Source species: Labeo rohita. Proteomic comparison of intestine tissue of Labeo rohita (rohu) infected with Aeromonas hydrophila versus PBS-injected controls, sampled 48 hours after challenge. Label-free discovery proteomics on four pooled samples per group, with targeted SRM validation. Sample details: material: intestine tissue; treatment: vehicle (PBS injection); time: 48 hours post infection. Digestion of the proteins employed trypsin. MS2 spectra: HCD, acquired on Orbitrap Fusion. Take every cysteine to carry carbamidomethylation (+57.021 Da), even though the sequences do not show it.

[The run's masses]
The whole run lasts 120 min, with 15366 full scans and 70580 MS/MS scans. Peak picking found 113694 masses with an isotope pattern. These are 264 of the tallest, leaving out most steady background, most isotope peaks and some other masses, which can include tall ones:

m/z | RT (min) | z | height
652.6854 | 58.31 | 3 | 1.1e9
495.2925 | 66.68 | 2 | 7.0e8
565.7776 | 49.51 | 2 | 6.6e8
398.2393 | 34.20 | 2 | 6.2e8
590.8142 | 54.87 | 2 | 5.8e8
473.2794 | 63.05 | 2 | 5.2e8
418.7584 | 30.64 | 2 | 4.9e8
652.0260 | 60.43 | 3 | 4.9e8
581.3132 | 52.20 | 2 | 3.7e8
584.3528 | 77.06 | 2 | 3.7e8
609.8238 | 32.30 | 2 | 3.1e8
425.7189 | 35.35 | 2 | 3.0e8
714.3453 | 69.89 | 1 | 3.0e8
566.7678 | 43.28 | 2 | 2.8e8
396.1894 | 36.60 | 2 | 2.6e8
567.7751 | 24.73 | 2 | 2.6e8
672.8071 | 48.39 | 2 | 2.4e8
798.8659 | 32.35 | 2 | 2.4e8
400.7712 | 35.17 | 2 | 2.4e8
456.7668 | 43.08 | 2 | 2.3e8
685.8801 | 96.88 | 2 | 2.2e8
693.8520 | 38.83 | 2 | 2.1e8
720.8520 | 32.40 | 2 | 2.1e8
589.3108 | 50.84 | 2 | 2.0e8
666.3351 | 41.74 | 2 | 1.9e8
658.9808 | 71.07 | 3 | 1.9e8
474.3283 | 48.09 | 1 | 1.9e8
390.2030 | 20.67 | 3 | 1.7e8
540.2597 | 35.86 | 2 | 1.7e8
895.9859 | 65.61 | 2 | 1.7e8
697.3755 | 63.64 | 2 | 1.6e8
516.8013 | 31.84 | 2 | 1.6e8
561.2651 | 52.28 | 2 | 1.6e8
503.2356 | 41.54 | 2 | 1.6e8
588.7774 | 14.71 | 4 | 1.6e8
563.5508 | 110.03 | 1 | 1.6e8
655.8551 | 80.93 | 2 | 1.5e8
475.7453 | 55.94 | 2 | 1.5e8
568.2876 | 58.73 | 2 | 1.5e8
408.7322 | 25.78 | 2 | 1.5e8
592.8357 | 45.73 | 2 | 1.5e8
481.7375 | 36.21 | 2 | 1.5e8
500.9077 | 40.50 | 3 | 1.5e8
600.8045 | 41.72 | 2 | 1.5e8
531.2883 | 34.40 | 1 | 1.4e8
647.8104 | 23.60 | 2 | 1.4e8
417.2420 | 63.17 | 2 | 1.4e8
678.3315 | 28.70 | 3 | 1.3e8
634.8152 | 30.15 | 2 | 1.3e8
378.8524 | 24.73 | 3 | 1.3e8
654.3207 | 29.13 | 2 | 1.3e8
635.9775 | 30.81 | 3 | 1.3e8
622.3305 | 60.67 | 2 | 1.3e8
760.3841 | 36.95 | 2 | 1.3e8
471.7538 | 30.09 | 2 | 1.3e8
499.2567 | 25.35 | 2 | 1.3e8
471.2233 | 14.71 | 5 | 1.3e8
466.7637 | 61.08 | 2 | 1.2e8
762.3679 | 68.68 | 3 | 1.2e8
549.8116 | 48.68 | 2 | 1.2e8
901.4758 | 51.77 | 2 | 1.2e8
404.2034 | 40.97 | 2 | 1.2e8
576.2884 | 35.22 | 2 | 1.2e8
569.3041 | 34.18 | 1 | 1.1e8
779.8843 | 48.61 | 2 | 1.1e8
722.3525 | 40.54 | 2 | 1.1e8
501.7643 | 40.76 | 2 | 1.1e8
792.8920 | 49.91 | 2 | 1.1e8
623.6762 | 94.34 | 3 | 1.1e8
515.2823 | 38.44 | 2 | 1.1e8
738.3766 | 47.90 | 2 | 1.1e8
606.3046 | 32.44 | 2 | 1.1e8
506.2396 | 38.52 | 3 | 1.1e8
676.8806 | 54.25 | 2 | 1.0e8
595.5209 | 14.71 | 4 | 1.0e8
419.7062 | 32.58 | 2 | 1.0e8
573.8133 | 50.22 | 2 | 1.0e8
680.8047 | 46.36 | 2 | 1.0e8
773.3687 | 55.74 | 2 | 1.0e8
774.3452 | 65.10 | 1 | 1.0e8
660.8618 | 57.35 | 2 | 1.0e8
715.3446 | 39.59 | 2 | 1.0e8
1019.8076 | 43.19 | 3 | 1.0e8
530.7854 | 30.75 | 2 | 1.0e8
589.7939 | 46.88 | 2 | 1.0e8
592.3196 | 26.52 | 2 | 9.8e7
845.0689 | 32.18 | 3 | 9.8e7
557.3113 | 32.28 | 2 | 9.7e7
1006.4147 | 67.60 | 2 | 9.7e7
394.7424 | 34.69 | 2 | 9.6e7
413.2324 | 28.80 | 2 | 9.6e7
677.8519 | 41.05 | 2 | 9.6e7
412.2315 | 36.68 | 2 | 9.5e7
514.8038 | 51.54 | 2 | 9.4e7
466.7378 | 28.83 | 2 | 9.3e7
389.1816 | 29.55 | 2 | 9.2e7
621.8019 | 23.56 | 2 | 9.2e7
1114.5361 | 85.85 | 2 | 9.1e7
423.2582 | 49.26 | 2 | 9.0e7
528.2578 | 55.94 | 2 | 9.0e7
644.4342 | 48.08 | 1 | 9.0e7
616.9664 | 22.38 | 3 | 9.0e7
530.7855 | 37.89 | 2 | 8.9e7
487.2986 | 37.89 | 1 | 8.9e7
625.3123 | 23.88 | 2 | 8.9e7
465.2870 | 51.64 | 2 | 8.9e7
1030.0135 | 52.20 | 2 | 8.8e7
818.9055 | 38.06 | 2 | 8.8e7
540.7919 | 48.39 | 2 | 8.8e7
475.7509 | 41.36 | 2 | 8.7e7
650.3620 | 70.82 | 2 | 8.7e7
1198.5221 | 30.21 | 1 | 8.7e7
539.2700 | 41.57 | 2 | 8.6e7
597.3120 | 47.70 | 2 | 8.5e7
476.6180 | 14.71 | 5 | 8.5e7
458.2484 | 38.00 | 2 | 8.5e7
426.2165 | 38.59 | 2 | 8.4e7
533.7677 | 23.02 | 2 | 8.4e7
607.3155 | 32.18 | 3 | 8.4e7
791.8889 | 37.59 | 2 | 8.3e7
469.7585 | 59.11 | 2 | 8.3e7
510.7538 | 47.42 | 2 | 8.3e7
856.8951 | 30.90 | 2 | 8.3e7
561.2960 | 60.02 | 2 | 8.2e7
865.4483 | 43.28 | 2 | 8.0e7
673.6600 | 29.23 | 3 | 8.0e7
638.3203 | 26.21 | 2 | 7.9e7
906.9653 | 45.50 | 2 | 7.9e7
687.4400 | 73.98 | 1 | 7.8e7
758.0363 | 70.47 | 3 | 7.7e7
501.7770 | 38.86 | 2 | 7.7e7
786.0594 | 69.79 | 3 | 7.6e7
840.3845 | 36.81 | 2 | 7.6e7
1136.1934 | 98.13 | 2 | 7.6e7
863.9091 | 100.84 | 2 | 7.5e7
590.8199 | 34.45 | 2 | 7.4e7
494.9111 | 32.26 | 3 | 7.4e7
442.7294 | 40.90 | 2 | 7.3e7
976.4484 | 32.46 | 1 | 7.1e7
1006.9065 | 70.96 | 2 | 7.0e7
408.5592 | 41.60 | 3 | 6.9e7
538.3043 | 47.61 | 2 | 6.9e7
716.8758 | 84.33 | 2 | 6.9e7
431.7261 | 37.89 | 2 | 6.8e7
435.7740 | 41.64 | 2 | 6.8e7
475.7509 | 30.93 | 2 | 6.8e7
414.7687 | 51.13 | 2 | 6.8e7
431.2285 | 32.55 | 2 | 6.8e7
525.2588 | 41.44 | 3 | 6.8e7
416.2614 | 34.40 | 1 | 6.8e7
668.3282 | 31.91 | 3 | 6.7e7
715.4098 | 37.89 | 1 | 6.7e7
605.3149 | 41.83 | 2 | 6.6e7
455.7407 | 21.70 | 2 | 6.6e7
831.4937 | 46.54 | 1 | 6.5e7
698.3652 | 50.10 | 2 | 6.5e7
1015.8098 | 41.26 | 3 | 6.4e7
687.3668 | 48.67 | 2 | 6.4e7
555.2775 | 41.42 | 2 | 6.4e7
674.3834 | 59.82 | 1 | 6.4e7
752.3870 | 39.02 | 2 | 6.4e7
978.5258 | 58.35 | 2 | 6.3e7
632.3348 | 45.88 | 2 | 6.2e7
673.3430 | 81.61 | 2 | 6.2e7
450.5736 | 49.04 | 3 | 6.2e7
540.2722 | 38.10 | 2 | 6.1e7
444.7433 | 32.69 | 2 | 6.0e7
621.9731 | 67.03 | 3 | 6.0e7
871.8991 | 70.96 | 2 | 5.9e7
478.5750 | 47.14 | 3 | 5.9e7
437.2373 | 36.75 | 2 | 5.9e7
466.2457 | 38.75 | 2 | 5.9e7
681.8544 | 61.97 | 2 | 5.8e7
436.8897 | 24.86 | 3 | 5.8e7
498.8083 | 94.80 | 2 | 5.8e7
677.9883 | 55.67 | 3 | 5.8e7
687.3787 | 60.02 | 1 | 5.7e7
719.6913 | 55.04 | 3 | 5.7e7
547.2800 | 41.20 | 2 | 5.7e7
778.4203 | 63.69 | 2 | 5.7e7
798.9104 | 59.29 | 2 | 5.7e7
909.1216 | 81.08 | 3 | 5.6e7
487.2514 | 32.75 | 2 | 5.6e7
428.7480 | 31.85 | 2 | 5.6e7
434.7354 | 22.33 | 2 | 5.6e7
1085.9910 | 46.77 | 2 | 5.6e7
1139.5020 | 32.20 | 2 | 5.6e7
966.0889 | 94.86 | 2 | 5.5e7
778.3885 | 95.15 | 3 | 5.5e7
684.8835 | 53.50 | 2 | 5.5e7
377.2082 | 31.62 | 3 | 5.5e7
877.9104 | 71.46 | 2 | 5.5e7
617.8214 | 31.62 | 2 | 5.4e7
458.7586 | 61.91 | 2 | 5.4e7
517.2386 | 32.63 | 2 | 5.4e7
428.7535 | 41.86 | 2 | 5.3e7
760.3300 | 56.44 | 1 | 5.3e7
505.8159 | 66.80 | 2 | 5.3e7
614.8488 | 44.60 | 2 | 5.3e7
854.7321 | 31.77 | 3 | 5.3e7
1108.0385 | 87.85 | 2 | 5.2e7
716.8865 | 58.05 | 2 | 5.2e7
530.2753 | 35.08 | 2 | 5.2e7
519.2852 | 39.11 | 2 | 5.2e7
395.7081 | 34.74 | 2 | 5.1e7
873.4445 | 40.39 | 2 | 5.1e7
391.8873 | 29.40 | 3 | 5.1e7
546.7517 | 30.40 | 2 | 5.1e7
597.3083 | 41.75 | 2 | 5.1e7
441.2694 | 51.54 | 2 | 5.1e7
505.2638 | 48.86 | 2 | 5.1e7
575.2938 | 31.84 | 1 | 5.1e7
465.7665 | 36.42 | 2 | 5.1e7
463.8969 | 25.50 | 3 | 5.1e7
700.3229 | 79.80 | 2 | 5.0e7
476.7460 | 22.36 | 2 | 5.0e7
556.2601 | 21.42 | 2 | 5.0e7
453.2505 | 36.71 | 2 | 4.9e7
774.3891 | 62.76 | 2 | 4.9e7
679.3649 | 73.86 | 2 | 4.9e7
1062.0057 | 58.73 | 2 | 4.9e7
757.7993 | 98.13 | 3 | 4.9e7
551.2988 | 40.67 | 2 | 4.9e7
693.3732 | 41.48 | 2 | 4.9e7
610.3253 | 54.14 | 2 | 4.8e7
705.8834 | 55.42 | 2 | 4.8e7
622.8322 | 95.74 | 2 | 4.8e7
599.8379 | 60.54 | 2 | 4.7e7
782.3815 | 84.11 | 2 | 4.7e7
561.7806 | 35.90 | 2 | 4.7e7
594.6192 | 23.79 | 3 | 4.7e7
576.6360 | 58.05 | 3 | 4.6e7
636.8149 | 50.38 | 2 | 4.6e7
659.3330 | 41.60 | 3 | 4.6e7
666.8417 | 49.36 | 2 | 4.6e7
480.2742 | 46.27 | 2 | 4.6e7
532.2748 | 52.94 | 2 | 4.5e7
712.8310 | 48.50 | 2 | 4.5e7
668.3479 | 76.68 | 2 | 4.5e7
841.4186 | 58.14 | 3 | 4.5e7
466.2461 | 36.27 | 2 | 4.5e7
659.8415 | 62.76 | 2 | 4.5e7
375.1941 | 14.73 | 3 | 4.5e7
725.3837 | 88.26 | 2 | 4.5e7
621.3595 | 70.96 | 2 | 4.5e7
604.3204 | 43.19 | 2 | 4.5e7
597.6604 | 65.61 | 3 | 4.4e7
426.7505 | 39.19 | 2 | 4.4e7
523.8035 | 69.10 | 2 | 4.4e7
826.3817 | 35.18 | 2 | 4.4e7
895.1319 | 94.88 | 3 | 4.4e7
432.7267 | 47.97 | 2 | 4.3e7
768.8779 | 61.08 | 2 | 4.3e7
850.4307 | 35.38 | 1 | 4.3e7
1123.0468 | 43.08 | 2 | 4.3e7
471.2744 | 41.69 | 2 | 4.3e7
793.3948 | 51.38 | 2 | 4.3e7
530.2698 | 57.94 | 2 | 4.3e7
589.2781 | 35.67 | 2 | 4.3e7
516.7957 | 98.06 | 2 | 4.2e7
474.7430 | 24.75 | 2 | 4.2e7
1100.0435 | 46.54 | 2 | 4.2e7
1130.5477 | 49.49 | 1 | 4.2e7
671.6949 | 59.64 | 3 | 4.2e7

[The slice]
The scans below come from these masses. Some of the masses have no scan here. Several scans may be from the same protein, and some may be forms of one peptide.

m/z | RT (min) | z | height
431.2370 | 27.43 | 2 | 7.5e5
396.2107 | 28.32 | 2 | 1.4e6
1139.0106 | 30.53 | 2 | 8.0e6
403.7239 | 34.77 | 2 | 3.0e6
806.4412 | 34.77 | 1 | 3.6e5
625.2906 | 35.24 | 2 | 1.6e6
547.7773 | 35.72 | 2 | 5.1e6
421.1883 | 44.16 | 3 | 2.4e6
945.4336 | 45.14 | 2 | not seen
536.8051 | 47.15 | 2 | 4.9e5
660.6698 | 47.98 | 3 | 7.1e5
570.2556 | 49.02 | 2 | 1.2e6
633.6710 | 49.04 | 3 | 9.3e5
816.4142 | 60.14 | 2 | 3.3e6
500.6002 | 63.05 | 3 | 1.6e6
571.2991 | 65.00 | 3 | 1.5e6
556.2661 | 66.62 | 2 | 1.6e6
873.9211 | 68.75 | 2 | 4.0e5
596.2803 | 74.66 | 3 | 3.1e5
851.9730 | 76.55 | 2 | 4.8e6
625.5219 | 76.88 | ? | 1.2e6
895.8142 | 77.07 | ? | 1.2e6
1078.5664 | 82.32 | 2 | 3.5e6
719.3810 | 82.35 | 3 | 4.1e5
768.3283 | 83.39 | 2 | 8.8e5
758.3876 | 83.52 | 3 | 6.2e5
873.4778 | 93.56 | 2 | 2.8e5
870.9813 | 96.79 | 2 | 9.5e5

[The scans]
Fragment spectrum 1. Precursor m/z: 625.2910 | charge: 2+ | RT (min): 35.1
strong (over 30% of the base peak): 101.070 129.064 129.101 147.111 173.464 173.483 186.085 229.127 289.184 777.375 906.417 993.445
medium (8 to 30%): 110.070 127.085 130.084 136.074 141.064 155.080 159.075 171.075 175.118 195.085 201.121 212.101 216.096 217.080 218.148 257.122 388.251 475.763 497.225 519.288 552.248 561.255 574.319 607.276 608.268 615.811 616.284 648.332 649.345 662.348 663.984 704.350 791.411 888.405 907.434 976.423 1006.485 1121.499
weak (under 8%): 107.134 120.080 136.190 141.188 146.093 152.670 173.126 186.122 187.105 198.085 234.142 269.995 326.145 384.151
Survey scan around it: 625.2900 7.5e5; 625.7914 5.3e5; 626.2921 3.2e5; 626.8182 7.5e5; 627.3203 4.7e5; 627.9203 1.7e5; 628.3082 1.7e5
Fragment annotation:
147.111  y1+
218.148  y2+
289.184  y3+
388.251  y4+
519.288  y5+
648.332  y6+
777.375  y7+
906.417  y8+
993.445  y9+
497.225  y9++
1121.499  y11+
561.255  y11++
129.064  b2+
186.085  b3+
257.122  b4+
129.101  y1-H2O+
130.084  y1-NH3+
201.121  y2-NH3+
888.405  y8-H2O+
976.423  y9-NH3+
552.248  y11-H2O++
326.145  b5-H2O+
101.070  a2+
229.127  a4+
616.284  p-H2O++
141.064  internal AS-H2O
159.075  internal AS
198.085  internal GAS-H2O
216.096  internal GAS
217.080  internal SE
Candidate peptides: {"GAGASEEEMVAAK": "confident"}

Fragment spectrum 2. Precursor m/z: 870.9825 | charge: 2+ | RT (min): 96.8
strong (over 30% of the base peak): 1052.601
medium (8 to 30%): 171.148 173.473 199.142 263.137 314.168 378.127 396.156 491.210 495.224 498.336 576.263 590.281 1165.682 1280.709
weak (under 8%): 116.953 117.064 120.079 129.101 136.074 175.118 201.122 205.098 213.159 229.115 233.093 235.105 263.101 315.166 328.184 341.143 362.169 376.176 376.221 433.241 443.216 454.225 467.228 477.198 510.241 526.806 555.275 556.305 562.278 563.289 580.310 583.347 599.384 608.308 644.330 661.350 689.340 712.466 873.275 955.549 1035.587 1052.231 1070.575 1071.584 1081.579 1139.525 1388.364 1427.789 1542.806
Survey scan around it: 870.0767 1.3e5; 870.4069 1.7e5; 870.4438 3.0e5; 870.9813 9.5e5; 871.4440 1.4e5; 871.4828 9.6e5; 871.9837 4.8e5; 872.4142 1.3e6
Fragment annotation:
175.118  y1+
498.336  y4+
599.384  y5+
712.466  y6+
955.549  y8+
1052.601  y9+
526.806  y9++
1165.682  y10+
583.347  y10++
1280.709  y11+
1427.789  y12+
1542.806  y13+
199.142  b2+
314.168  b3+
576.263  b5+
689.340  b6+
171.148  a2+
661.350  a6+
201.122  internal DL-CO
229.115  internal DL
235.105  internal DF-CO
263.101  internal DF
341.143  internal PNE
362.169  internal VDF
378.127  internal DFD
454.225  internal LPNE
491.210  internal DFDL
555.275  internal PNELT
120.079  imm(F)
Candidate peptides: {"VVDFDLPNELTPLLR": "confident"}

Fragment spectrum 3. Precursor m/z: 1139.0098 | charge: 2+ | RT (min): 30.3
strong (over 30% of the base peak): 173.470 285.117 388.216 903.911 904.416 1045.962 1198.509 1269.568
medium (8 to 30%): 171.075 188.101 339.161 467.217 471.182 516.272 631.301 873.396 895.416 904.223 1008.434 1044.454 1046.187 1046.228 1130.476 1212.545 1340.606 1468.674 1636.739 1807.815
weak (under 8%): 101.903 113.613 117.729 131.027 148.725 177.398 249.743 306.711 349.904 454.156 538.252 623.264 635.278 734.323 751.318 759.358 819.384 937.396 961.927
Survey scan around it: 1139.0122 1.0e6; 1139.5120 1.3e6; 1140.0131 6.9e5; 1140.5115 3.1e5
Fragment annotation: no assignments
Candidate peptides: unidentified

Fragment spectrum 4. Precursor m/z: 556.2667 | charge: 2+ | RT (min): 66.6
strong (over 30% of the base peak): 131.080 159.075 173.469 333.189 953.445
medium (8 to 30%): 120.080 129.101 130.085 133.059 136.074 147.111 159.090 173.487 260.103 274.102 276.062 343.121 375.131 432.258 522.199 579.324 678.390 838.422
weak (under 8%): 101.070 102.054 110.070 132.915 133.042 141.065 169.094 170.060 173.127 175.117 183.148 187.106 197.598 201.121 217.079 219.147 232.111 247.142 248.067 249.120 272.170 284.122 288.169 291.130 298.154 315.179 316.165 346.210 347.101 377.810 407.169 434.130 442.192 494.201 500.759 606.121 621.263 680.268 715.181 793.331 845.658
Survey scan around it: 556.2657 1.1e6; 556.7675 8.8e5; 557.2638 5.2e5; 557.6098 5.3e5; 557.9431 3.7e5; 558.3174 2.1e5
Fragment annotation:
147.111  y1+
333.189  y2+
432.258  y3+
579.324  y4+
678.390  y5+
838.422  y6+
953.445  y7+
159.075  b2+
274.102  b3+
434.130  b4+
680.268  b6+
129.101  y1-H2O+
130.085  y1-NH3+
315.179  y2-H2O+
316.165  y2-NH3+
141.065  b2-H2O+
131.080  a2+
219.147  internal VF-CO
232.111  internal CV-CO
247.142  internal VF
248.067  internal DC-CO
260.103  internal CV
276.062  internal DC
346.210  internal VFV
347.101  internal ADC
375.131  internal DCV
407.169  internal CVF
522.199  internal DCVF
120.080  imm(F)
133.042  imm(C(cam))
159.090  imm(W)
Candidate peptides: {"SADCVFVWK": "confident"}

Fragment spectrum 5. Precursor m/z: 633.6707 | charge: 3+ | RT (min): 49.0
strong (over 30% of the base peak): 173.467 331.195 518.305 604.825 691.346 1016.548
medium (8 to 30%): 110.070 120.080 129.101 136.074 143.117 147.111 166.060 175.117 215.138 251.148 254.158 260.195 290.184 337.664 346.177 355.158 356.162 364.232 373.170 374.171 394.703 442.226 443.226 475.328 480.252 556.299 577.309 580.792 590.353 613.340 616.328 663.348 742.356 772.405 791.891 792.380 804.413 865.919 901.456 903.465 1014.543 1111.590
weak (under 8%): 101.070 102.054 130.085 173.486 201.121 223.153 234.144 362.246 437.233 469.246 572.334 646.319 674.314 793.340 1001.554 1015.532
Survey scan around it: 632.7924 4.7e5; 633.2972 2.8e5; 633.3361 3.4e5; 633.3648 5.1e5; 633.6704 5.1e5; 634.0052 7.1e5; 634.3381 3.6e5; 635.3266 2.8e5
Fragment annotation:
147.111  y1+
234.144  y2+
331.195  y3+
572.334  y5+
772.405  y7+
901.456  y8+
1014.543  y9+
1111.590  y10+
556.299  y10++
604.825  y11++
254.158  b2+
480.252  b4+
577.309  b5+
691.346  b6+
346.177  b6++
394.703  b7++
443.226  b8++
129.101  y1-H2O+
130.085  y1-NH3+
442.226  y4-NH3+
674.314  b6-NH3+
337.664  b6-NH3++
663.348  a6+
437.233  internal PPIE
101.070  imm(Q)
102.054  imm(E)
Candidate peptides: {"PRPEPNPPIEAELQPSK": "confident"}

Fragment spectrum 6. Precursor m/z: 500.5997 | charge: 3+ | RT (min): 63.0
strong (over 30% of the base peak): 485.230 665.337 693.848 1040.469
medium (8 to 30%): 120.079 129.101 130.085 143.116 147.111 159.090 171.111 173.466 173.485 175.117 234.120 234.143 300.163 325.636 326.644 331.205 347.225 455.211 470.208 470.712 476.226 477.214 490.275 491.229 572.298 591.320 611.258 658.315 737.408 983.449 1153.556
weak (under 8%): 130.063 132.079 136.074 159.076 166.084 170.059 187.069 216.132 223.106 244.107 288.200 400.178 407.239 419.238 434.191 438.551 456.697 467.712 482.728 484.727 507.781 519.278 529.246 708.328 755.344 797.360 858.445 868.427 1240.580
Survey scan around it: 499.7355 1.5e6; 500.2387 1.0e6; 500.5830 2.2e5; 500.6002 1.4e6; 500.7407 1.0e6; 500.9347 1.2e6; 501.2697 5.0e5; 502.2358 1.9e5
Fragment annotation:
147.111  y1+
234.143  y2+
347.225  y3+
519.278  y5+
858.445  y8+
507.781  y9++
572.298  y10++
665.337  y11++
693.848  y12++
171.111  b2+
868.427  b7+
1153.556  b10+
129.101  y1-H2O+
130.085  y1-NH3+
216.132  y2-H2O+
143.116  a2+
529.246  internal GWER
159.090  imm(W)
Candidate peptides: {"LGWERPELGDLSK": "confident"}

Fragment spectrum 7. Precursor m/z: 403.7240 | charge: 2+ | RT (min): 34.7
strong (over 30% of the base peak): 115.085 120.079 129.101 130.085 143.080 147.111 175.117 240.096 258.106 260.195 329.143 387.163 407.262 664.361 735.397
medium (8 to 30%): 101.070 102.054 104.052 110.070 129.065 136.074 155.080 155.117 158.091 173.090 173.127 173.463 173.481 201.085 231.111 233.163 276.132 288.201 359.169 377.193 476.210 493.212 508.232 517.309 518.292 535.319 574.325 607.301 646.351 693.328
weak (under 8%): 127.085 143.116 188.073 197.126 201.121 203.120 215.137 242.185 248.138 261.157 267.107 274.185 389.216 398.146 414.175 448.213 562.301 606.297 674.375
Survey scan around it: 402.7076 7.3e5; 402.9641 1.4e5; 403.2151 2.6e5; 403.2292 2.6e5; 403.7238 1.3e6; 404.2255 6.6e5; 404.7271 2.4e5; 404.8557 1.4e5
Fragment annotation:
147.111  y1+
260.195  y2+
407.262  y3+
535.319  y4+
664.361  y5+
735.397  y6+
143.080  b2+
129.101  y1-H2O+
130.085  y1-NH3+
242.185  y2-H2O+
517.309  y4-H2O+
518.292  y4-NH3+
646.351  y5-H2O+
115.085  a2+
173.090  internal AE-CO
201.085  internal AE
233.163  internal FI-CO
240.096  internal EQ-H2O
248.138  internal QF-CO
258.106  internal EQ
261.157  internal FI
276.132  internal QF
329.143  internal AEQ
389.216  internal QFI
476.210  internal AEQF
101.070  imm(Q)
102.054  imm(E)
120.079  imm(F)
Candidate peptides: {"AAEQFIK": "confident"}

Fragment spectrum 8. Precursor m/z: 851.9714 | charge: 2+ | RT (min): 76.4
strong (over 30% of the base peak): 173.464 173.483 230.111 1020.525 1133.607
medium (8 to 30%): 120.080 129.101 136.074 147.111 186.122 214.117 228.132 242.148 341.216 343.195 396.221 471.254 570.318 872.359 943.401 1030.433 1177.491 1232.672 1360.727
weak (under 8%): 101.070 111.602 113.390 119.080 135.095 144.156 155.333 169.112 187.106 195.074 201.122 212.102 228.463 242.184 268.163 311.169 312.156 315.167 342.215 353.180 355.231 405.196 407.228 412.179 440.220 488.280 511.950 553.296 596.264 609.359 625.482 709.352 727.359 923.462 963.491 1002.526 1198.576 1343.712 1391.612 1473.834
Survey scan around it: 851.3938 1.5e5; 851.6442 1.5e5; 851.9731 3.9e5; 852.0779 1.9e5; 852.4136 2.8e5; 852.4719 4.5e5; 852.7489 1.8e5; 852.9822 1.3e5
Fragment annotation:
147.111  y1+
609.359  y5+
923.462  y9+
1020.525  y10+
1133.607  y11+
1232.672  y12+
1360.727  y13+
1473.834  y14+
230.111  b2+
343.195  b3+
471.254  b4+
570.318  b5+
129.101  y1-H2O+
1002.526  y10-H2O+
1343.712  y13-NH3+
212.102  b2-H2O+
553.296  b5-NH3+
228.132  internal QV
242.148  internal QI
341.216  internal IQV
412.179  internal PAGGE
101.070  imm(Q)
120.080  imm(F)
Candidate peptides: {"TQIQVLPAGGETTLFK": "fairly confident"}

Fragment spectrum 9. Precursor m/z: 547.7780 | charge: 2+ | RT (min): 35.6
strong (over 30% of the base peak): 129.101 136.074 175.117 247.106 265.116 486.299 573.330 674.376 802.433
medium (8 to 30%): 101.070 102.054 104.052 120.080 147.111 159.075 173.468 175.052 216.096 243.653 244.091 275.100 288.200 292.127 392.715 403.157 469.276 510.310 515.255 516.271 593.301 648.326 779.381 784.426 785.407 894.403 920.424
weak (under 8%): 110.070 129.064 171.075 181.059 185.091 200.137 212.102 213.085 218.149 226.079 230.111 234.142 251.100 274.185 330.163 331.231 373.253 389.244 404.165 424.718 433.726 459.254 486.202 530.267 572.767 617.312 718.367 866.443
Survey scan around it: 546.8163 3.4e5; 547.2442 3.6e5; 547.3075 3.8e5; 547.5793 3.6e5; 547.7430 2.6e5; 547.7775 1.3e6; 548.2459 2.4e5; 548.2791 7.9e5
Fragment annotation:
175.117  y1+
288.200  y2+
389.244  y3+
486.299  y4+
243.653  y4++
573.330  y5+
674.376  y6+
802.433  y7+
920.424  b8+
469.276  y4-NH3+
784.426  y7-H2O+
785.407  y7-NH3+
392.715  y7-H2O++
275.100  b2-H2O+
403.157  b3-H2O+
102.054  a1+
265.116  a2+
185.091  internal SP
212.102  internal QT-H2O
230.111  internal QT
292.127  internal YQ
101.070  imm(Q)
136.074  imm(Y)
Candidate peptides: {"EYQTSPTLR": "confident"}

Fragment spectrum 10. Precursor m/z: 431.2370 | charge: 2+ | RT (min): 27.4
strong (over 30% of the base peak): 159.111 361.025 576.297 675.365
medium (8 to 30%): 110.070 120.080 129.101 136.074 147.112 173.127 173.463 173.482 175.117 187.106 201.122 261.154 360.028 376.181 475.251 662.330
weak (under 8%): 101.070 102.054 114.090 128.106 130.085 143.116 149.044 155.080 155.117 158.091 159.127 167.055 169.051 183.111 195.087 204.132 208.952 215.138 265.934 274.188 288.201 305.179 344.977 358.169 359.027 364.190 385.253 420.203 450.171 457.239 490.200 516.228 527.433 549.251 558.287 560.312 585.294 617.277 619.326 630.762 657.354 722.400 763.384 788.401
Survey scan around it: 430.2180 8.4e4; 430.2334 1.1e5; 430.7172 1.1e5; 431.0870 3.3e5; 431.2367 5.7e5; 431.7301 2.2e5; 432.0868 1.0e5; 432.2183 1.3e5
Fragment annotation:
147.112  y1+
204.132  y2+
261.154  y3+
376.181  y4+
475.251  y5+
576.297  y6+
675.365  y7+
187.106  b2+
129.101  y1-H2O+
130.085  y1-NH3+
358.169  y4-H2O+
457.239  y5-H2O+
558.287  y6-H2O+
657.354  y7-H2O+
159.111  a2+
173.127  internal VT-CO
183.111  internal VT-H2O
201.122  internal VT
Candidate peptides: {"SVVTVDGGK": "confident"}

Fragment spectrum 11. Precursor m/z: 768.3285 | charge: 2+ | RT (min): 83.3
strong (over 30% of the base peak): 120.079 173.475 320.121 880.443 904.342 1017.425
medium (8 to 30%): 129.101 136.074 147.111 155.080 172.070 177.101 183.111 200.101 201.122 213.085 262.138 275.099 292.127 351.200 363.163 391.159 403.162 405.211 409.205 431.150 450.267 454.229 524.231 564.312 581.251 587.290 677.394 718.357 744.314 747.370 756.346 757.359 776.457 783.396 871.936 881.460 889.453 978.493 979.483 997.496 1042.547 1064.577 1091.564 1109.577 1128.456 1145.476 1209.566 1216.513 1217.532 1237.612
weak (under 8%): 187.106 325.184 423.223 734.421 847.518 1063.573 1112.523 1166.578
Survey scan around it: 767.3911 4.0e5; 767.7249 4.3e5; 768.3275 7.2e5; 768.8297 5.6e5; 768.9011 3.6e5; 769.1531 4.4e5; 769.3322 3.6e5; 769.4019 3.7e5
Fragment annotation: no assignments
Candidate peptides: not identified

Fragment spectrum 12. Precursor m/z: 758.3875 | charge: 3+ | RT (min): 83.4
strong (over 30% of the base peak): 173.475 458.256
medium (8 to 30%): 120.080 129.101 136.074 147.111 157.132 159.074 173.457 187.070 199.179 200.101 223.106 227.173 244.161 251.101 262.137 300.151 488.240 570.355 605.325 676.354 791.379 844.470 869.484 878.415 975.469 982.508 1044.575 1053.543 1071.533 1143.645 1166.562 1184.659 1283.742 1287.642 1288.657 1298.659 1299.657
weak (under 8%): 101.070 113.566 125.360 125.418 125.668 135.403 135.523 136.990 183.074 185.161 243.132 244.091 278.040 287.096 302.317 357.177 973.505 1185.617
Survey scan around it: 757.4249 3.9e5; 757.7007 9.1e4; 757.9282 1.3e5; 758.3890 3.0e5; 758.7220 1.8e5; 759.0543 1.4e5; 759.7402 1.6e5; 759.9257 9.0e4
Fragment annotation:
147.111  y1+
262.137  y2+
458.256  y4+
605.325  y5+
676.354  y6+
791.379  y7+
878.415  y8+
975.469  y9+
488.240  y9++
187.070  b2+
300.151  b3+
1071.533  b10+
1298.659  b12+
129.101  y1-H2O+
159.074  a2+
120.080  imm(F)
136.074  imm(Y)
1299.657  b12+ 13C
Candidate peptides: {"DAILGVHYTTLNPSDAFPVDK": "confident"}

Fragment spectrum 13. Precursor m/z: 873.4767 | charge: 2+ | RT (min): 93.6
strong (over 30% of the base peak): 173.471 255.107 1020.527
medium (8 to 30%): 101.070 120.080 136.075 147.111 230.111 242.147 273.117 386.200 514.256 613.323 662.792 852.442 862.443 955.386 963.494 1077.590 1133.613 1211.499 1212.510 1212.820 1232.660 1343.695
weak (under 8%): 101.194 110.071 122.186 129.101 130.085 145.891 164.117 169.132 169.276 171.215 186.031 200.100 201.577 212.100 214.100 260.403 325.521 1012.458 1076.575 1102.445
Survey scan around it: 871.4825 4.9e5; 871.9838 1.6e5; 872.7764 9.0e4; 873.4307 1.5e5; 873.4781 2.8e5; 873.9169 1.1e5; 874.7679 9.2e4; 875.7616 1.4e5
Fragment annotation:
147.111  y1+
852.442  y8+
1020.527  y10+
1133.613  y11+
273.117  b2+
386.200  b3+
514.256  b4+
613.323  b5+
129.101  y1-H2O+
130.085  y1-NH3+
1343.695  y13-NH3+
255.107  b2-H2O+
101.070  imm(Q)
120.080  imm(F)
Candidate peptides: {"(+43.01)-TQIQVLPAGGETTLFK": "tentative"}

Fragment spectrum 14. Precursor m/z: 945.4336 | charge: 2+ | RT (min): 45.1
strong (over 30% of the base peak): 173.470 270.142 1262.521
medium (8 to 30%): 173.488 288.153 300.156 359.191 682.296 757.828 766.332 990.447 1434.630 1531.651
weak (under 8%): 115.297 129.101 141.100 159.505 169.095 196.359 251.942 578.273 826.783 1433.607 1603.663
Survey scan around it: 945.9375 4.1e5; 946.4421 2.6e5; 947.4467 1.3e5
Fragment annotation:
578.273  y5+
1262.521  y11+
682.296  y12++
1434.630  y13+
1531.651  y14+
766.332  y14++
288.153  b3+
359.191  b4+
129.101  y1-H2O+
757.828  y14-NH3++
270.142  b3-H2O+
141.100  internal AP-CO
169.095  internal AP
Candidate peptides: {"SSIAPATPDDEEVETSNK": "fairly confident"}

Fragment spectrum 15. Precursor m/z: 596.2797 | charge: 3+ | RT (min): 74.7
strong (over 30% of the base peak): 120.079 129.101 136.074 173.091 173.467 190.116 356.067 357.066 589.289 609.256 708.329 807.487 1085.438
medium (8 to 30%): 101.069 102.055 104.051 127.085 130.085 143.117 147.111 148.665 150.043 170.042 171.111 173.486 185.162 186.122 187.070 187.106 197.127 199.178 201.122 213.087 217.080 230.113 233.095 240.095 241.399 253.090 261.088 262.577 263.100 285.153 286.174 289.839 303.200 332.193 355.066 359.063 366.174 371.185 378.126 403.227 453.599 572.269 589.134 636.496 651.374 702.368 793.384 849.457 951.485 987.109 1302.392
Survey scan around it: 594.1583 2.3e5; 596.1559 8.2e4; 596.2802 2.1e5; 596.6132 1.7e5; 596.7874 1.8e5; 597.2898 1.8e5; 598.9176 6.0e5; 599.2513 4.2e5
Fragment annotation:
147.111  y1+
332.193  y3+
403.227  y4+
589.289  y6+
702.368  y7+
253.090  b2+
366.174  b3+
609.256  b5+
708.329  b6+
1085.438  b9+
129.101  y1-H2O+
130.085  y1-NH3+
572.269  y6-NH3+
378.126  internal FDD
101.069  imm(Q)
102.055  imm(E)
120.079  imm(F)
Candidate peptides: {"DHLQDVFDDLGEAGQK": "confident"}

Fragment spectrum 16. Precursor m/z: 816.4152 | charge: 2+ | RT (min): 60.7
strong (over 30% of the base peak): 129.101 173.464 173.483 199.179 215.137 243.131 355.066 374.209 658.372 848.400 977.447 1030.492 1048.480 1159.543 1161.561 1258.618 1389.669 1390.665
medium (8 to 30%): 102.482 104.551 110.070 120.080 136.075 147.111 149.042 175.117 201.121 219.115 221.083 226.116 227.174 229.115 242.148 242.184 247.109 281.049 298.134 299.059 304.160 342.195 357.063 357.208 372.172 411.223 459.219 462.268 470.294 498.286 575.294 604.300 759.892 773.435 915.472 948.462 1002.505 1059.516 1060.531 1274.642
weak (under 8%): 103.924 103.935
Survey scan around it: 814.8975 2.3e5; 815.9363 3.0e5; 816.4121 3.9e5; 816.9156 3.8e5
Fragment annotation:
147.111  y1+
658.372  y6+
915.472  y9+
1030.492  y10+
1159.543  y11+
1258.618  y12+
227.174  b2+
374.209  b3+
129.101  y1-H2O+
199.179  a2+
411.223  internal PEAL
Candidate peptides: {"LIM(+15.99)VEDGAEPEALTK": "confident"}
Likely co-fragmented peptide: IKDLLAEGDVDSLSR/2 at m/z 815.94, with y1+ 175.117, b2+ 242.184, b3+ 357.208, b4+ 470.294, y8+ 848.400, y9+ 977.447, y10+ 1048.480, y11+ 1161.561, y12+ 1274.642, y13+ 1389.669

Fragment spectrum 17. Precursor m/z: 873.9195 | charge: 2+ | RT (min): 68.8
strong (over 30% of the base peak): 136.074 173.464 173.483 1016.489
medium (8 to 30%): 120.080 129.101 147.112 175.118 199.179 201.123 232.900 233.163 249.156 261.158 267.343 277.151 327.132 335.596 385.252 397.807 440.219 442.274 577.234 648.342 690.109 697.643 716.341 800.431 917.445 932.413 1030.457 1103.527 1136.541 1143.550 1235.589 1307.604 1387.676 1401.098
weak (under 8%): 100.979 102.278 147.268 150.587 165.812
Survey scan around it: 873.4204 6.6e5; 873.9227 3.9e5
Fragment annotation:
175.118  y1+
442.274  y4+
716.341  y6+
1030.457  y9+
1143.550  y10+
277.151  b2+
440.219  b3+
249.156  a2+
136.074  imm(Y)
Candidate peptides: {"IYYYLNAENCPGLR via the M+1 peak": "confident"}

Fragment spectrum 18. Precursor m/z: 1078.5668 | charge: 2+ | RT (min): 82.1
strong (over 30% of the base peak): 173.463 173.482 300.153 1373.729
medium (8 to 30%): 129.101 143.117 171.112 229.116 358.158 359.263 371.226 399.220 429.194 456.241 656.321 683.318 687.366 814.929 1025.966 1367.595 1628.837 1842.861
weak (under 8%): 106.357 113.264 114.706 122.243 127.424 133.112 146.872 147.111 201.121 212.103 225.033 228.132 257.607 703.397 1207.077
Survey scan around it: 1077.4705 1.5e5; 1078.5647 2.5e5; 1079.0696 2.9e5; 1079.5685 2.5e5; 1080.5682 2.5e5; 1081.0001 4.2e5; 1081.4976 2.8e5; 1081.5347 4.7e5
Fragment annotation:
147.111  y1+
359.263  y3+
1373.729  y12+
687.366  y12++
1628.837  y15+
814.929  y15++
171.112  b2+
300.153  b3+
399.220  b4+
129.101  y1-H2O+
703.397  y6-NH3+
143.117  a2+
371.226  a4+
358.158  internal EVE
Candidate peptides: {"AVEVEPSAPNLNTNDVFVLK": "fairly confident"}

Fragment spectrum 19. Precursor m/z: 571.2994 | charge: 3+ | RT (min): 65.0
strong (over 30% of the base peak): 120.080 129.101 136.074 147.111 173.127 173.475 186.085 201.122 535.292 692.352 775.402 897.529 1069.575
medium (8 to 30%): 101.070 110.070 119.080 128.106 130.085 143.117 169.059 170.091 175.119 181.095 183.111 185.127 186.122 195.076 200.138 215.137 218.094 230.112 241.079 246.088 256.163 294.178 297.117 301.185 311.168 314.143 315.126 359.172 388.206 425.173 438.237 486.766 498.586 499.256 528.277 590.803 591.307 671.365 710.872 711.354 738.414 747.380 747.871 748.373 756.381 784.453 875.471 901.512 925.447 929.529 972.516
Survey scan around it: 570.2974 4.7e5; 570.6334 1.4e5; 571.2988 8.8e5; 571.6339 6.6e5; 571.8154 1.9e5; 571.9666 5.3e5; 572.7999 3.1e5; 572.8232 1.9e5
Fragment annotation:
147.111  y1+
294.178  y2+
738.414  y6+
875.471  y7+
438.237  y7++
972.516  y8+
486.766  y8++
1069.575  y9+
535.292  y9++
692.352  y12++
756.381  y13++
201.122  b2+
129.101  y1-H2O+
130.085  y1-NH3+
590.803  y10-H2O++
747.380  y13-H2O++
747.871  y13-NH3++
183.111  b2-H2O+
311.168  b3-H2O+
173.127  a2+
301.185  a3+
186.085  internal QG
230.112  internal TQ
297.117  internal GQE-H2O
314.143  internal QGQ
315.126  internal GQE
101.070  imm(Q)
110.070  imm(H)
120.080  imm(F)
591.307  y10-H2O++ 13C
748.373  y13-NH3++ 13C
Candidate peptides: {"VTQGQEPPHLMSLFK": "confident"}
Likely co-fragmented peptide: NMLLVGVDGPK/2 at m/z 571.82, with b2+ 246.088, b3+ 359.172, y7+ 671.365, y8+ 784.453, y9+ 897.529

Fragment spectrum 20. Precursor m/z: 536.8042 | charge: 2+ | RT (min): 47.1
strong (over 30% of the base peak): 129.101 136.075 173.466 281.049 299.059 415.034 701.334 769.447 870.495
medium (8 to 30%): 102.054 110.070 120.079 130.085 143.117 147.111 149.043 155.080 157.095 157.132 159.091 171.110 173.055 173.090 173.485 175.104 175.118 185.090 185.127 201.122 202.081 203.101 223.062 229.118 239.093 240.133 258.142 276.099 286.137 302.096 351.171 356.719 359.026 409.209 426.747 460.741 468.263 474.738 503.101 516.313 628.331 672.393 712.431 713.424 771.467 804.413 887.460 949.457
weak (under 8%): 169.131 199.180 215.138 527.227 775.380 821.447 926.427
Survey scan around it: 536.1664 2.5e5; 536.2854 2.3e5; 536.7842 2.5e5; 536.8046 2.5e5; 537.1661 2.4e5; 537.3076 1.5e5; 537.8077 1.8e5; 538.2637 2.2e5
Fragment annotation:
175.118  y1+
516.313  y4+
712.431  y6+
356.719  y6++
769.447  y7+
870.495  y8+
203.101  b2+
426.747  y8-H2O++
185.090  b2-H2O+
286.137  b3-H2O+
175.104  a2+
102.054  imm(E)
Candidate peptides: {"TTTGPVELVR": "confident"}

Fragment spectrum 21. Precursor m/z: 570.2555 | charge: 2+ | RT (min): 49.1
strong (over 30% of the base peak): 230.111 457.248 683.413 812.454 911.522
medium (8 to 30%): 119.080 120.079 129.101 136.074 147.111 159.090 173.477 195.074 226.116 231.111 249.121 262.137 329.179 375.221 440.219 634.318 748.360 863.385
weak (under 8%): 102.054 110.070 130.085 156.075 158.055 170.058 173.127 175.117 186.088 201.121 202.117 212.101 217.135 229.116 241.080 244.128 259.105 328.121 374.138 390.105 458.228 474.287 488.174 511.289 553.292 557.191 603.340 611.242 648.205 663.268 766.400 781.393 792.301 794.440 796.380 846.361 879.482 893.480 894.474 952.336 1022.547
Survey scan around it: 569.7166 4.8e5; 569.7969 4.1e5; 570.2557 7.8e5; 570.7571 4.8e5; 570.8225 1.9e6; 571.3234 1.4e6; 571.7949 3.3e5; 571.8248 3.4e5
Fragment annotation:
147.111  y1+
262.137  y2+
375.221  y3+
474.287  y4+
634.318  y5+
748.360  y6+
863.385  y7+
129.101  y1-H2O+
130.085  y1-NH3+
244.128  y2-H2O+
846.361  y7-NH3+
259.105  b2-H2O+
488.174  b4-H2O+
648.205  b5-H2O+
102.054  a1+
249.121  a2+
390.105  internal DNC
120.079  imm(F)
Candidate peptides: {"EFDNCVLDK": "confident"}
Likely co-fragmented peptide: TQVEILPQGR/2 at m/z 570.82, with y1+ 175.117, b2+ 230.111, b3+ 329.179, y4+ 457.248, y6+ 683.413, y7+ 812.454, y8+ 911.522

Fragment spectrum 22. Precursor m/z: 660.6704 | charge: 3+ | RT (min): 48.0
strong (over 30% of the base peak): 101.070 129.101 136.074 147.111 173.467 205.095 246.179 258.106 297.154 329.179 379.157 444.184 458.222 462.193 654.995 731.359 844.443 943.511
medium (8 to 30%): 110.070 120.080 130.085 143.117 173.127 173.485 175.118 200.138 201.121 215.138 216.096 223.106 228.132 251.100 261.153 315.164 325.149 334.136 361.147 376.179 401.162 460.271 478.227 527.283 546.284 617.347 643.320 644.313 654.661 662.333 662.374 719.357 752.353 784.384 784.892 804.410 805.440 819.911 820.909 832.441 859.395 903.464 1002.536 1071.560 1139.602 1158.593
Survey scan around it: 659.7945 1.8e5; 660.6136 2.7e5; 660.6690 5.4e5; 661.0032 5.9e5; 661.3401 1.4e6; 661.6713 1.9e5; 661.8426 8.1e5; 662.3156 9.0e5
Fragment annotation:
147.111  y1+
246.179  y2+
460.271  y4+
903.464  y8+
1002.536  y9+
1139.602  y10+
784.384  y14++
819.911  y15++
129.101  y1-H2O+
130.085  y1-NH3+
325.149  b4-NH3+
752.353  b15-NH3++
859.395  b17-NH3++
101.070  a1+
654.661  p-H2O+++
654.995  p-NH3+++
216.096  internal ASG
228.132  internal GVA
315.164  internal GVAS
329.179  internal LTN
110.070  imm(H)
120.080  imm(F)
Candidate peptides: {"QGGVASGFHHVLTNDVDVK": "fairly confident"}
Likely co-fragmented peptide: YSQVLANGLDNK/2 at m/z 661.34, with b2+ 251.100, y2+ 261.153, y3+ 376.179, b3+ 379.157, b4+ 478.227, y5+ 546.284, y7+ 731.359, y8+ 844.443, y9+ 943.511, y10+ 1071.560, y11+ 1158.593

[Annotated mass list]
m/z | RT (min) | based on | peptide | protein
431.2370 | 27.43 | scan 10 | SVVTVDGGK | Fatty acid-binding protein, heart (A0ABQ8LSI2)
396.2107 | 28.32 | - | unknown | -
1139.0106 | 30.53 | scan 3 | unknown | -
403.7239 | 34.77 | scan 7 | AAEQFIK | Macrophage-capping protein (A0A498M1X6)
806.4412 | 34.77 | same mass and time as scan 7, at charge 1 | AAEQFIK | Macrophage-capping protein (A0A498M1X6)
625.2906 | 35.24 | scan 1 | GAGASEEEMVAAK | Macrophage-capping protein (A0A498M1X6)
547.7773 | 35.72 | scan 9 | EYQTSPTLR | Macrophage-capping protein (A0A498M1X6)
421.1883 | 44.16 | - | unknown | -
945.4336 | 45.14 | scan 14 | SSIAPATPDDEEVETSNK | Macrophage-capping protein (A0A498M1X6)
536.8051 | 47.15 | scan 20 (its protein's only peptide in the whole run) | TTTGPVELVR | Calpain-9 (A0ABQ8M0N7) (rests on one peptide)
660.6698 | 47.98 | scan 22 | QGGVASGFHHVLTNDVDVK | Macrophage-capping protein (A0A498M1X6)
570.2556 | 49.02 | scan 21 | EFDNCVLDK | NADH dehydrogenase [ubiquinone] 1 alpha subcomplex subunit 8 (A0ABQ8MAV1)
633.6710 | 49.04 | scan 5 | PRPEPNPPIEAELQPSK | NADH dehydrogenase [ubiquinone] 1 alpha subcomplex subunit 8 (A0ABQ8MAV1)
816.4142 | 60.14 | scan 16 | LIM(+15.99)VEDGAEPEALTK | Macrophage-capping protein (A0A498M1X6)
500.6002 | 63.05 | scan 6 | LGWERPELGDLSK | NADH dehydrogenase [ubiquinone] 1 alpha subcomplex subunit 8 (A0ABQ8MAV1)
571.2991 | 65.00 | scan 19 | VTQGQEPPHLMSLFK | Macrophage-capping protein (A0A498M1X6)
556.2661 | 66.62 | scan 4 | SADCVFVWK | Macrophage-capping protein (A0A498M1X6)
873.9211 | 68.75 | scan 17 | IYYYLNAENCPGLR via the M+1 peak | Caspase a (A0ABQ8LXJ3)
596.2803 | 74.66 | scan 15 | DHLQDVFDDLGEAGQK | Caspase a (A0ABQ8LXJ3)
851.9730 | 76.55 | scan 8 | TQIQVLPAGGETTLFK | Macrophage-capping protein (A0A498M1X6)
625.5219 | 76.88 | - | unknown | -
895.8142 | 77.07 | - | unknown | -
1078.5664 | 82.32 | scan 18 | AVEVEPSAPNLNTNDVFVLK | Macrophage-capping protein (A0A498M1X6)
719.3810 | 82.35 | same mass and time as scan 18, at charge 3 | AVEVEPSAPNLNTNDVFVLK | Macrophage-capping protein (A0A498M1X6)
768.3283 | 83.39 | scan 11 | unknown | -
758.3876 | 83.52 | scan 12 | DAILGVHYTTLNPSDAFPVDK | Caspase a (A0ABQ8LXJ3)
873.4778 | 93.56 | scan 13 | (+43.01)-TQIQVLPAGGETTLFK (only a guess) | Macrophage-capping protein (A0A498M1X6), if the peptide is right
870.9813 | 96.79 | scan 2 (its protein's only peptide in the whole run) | VVDFDLPNELTPLLR | Galactokinase (A0ABQ8M611) (rests on one peptide)

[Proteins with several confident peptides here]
- Scans 1, 4, 7, 8, 9, 14, 16, 18, 19 and 22: 10 peptides of Macrophage-capping protein (ROHU_028433, A0A498M1X6). These scans cover residues 1214-1232, 1303-1317, 1323-1340, 1406-1412, 1420-1435, 1571-1585, 1623-1664 and 1695-1703 of its 1821 residues. Scan 13 may belong here too.
- Scans 5, 6 and 21: 3 peptides of NADH dehydrogenase [ubiquinone] 1 alpha subcomplex subunit 8 (H4Q32_022584, A0ABQ8MAV1). These scans cover residues 99-120 and 139-155 of its 421 residues.
- Scans 12, 15 and 17: 3 peptides of Caspase a (H4Q32_017299, A0ABQ8LXJ3). These scans cover residues 7-22 and 269-303 of its 849 residues.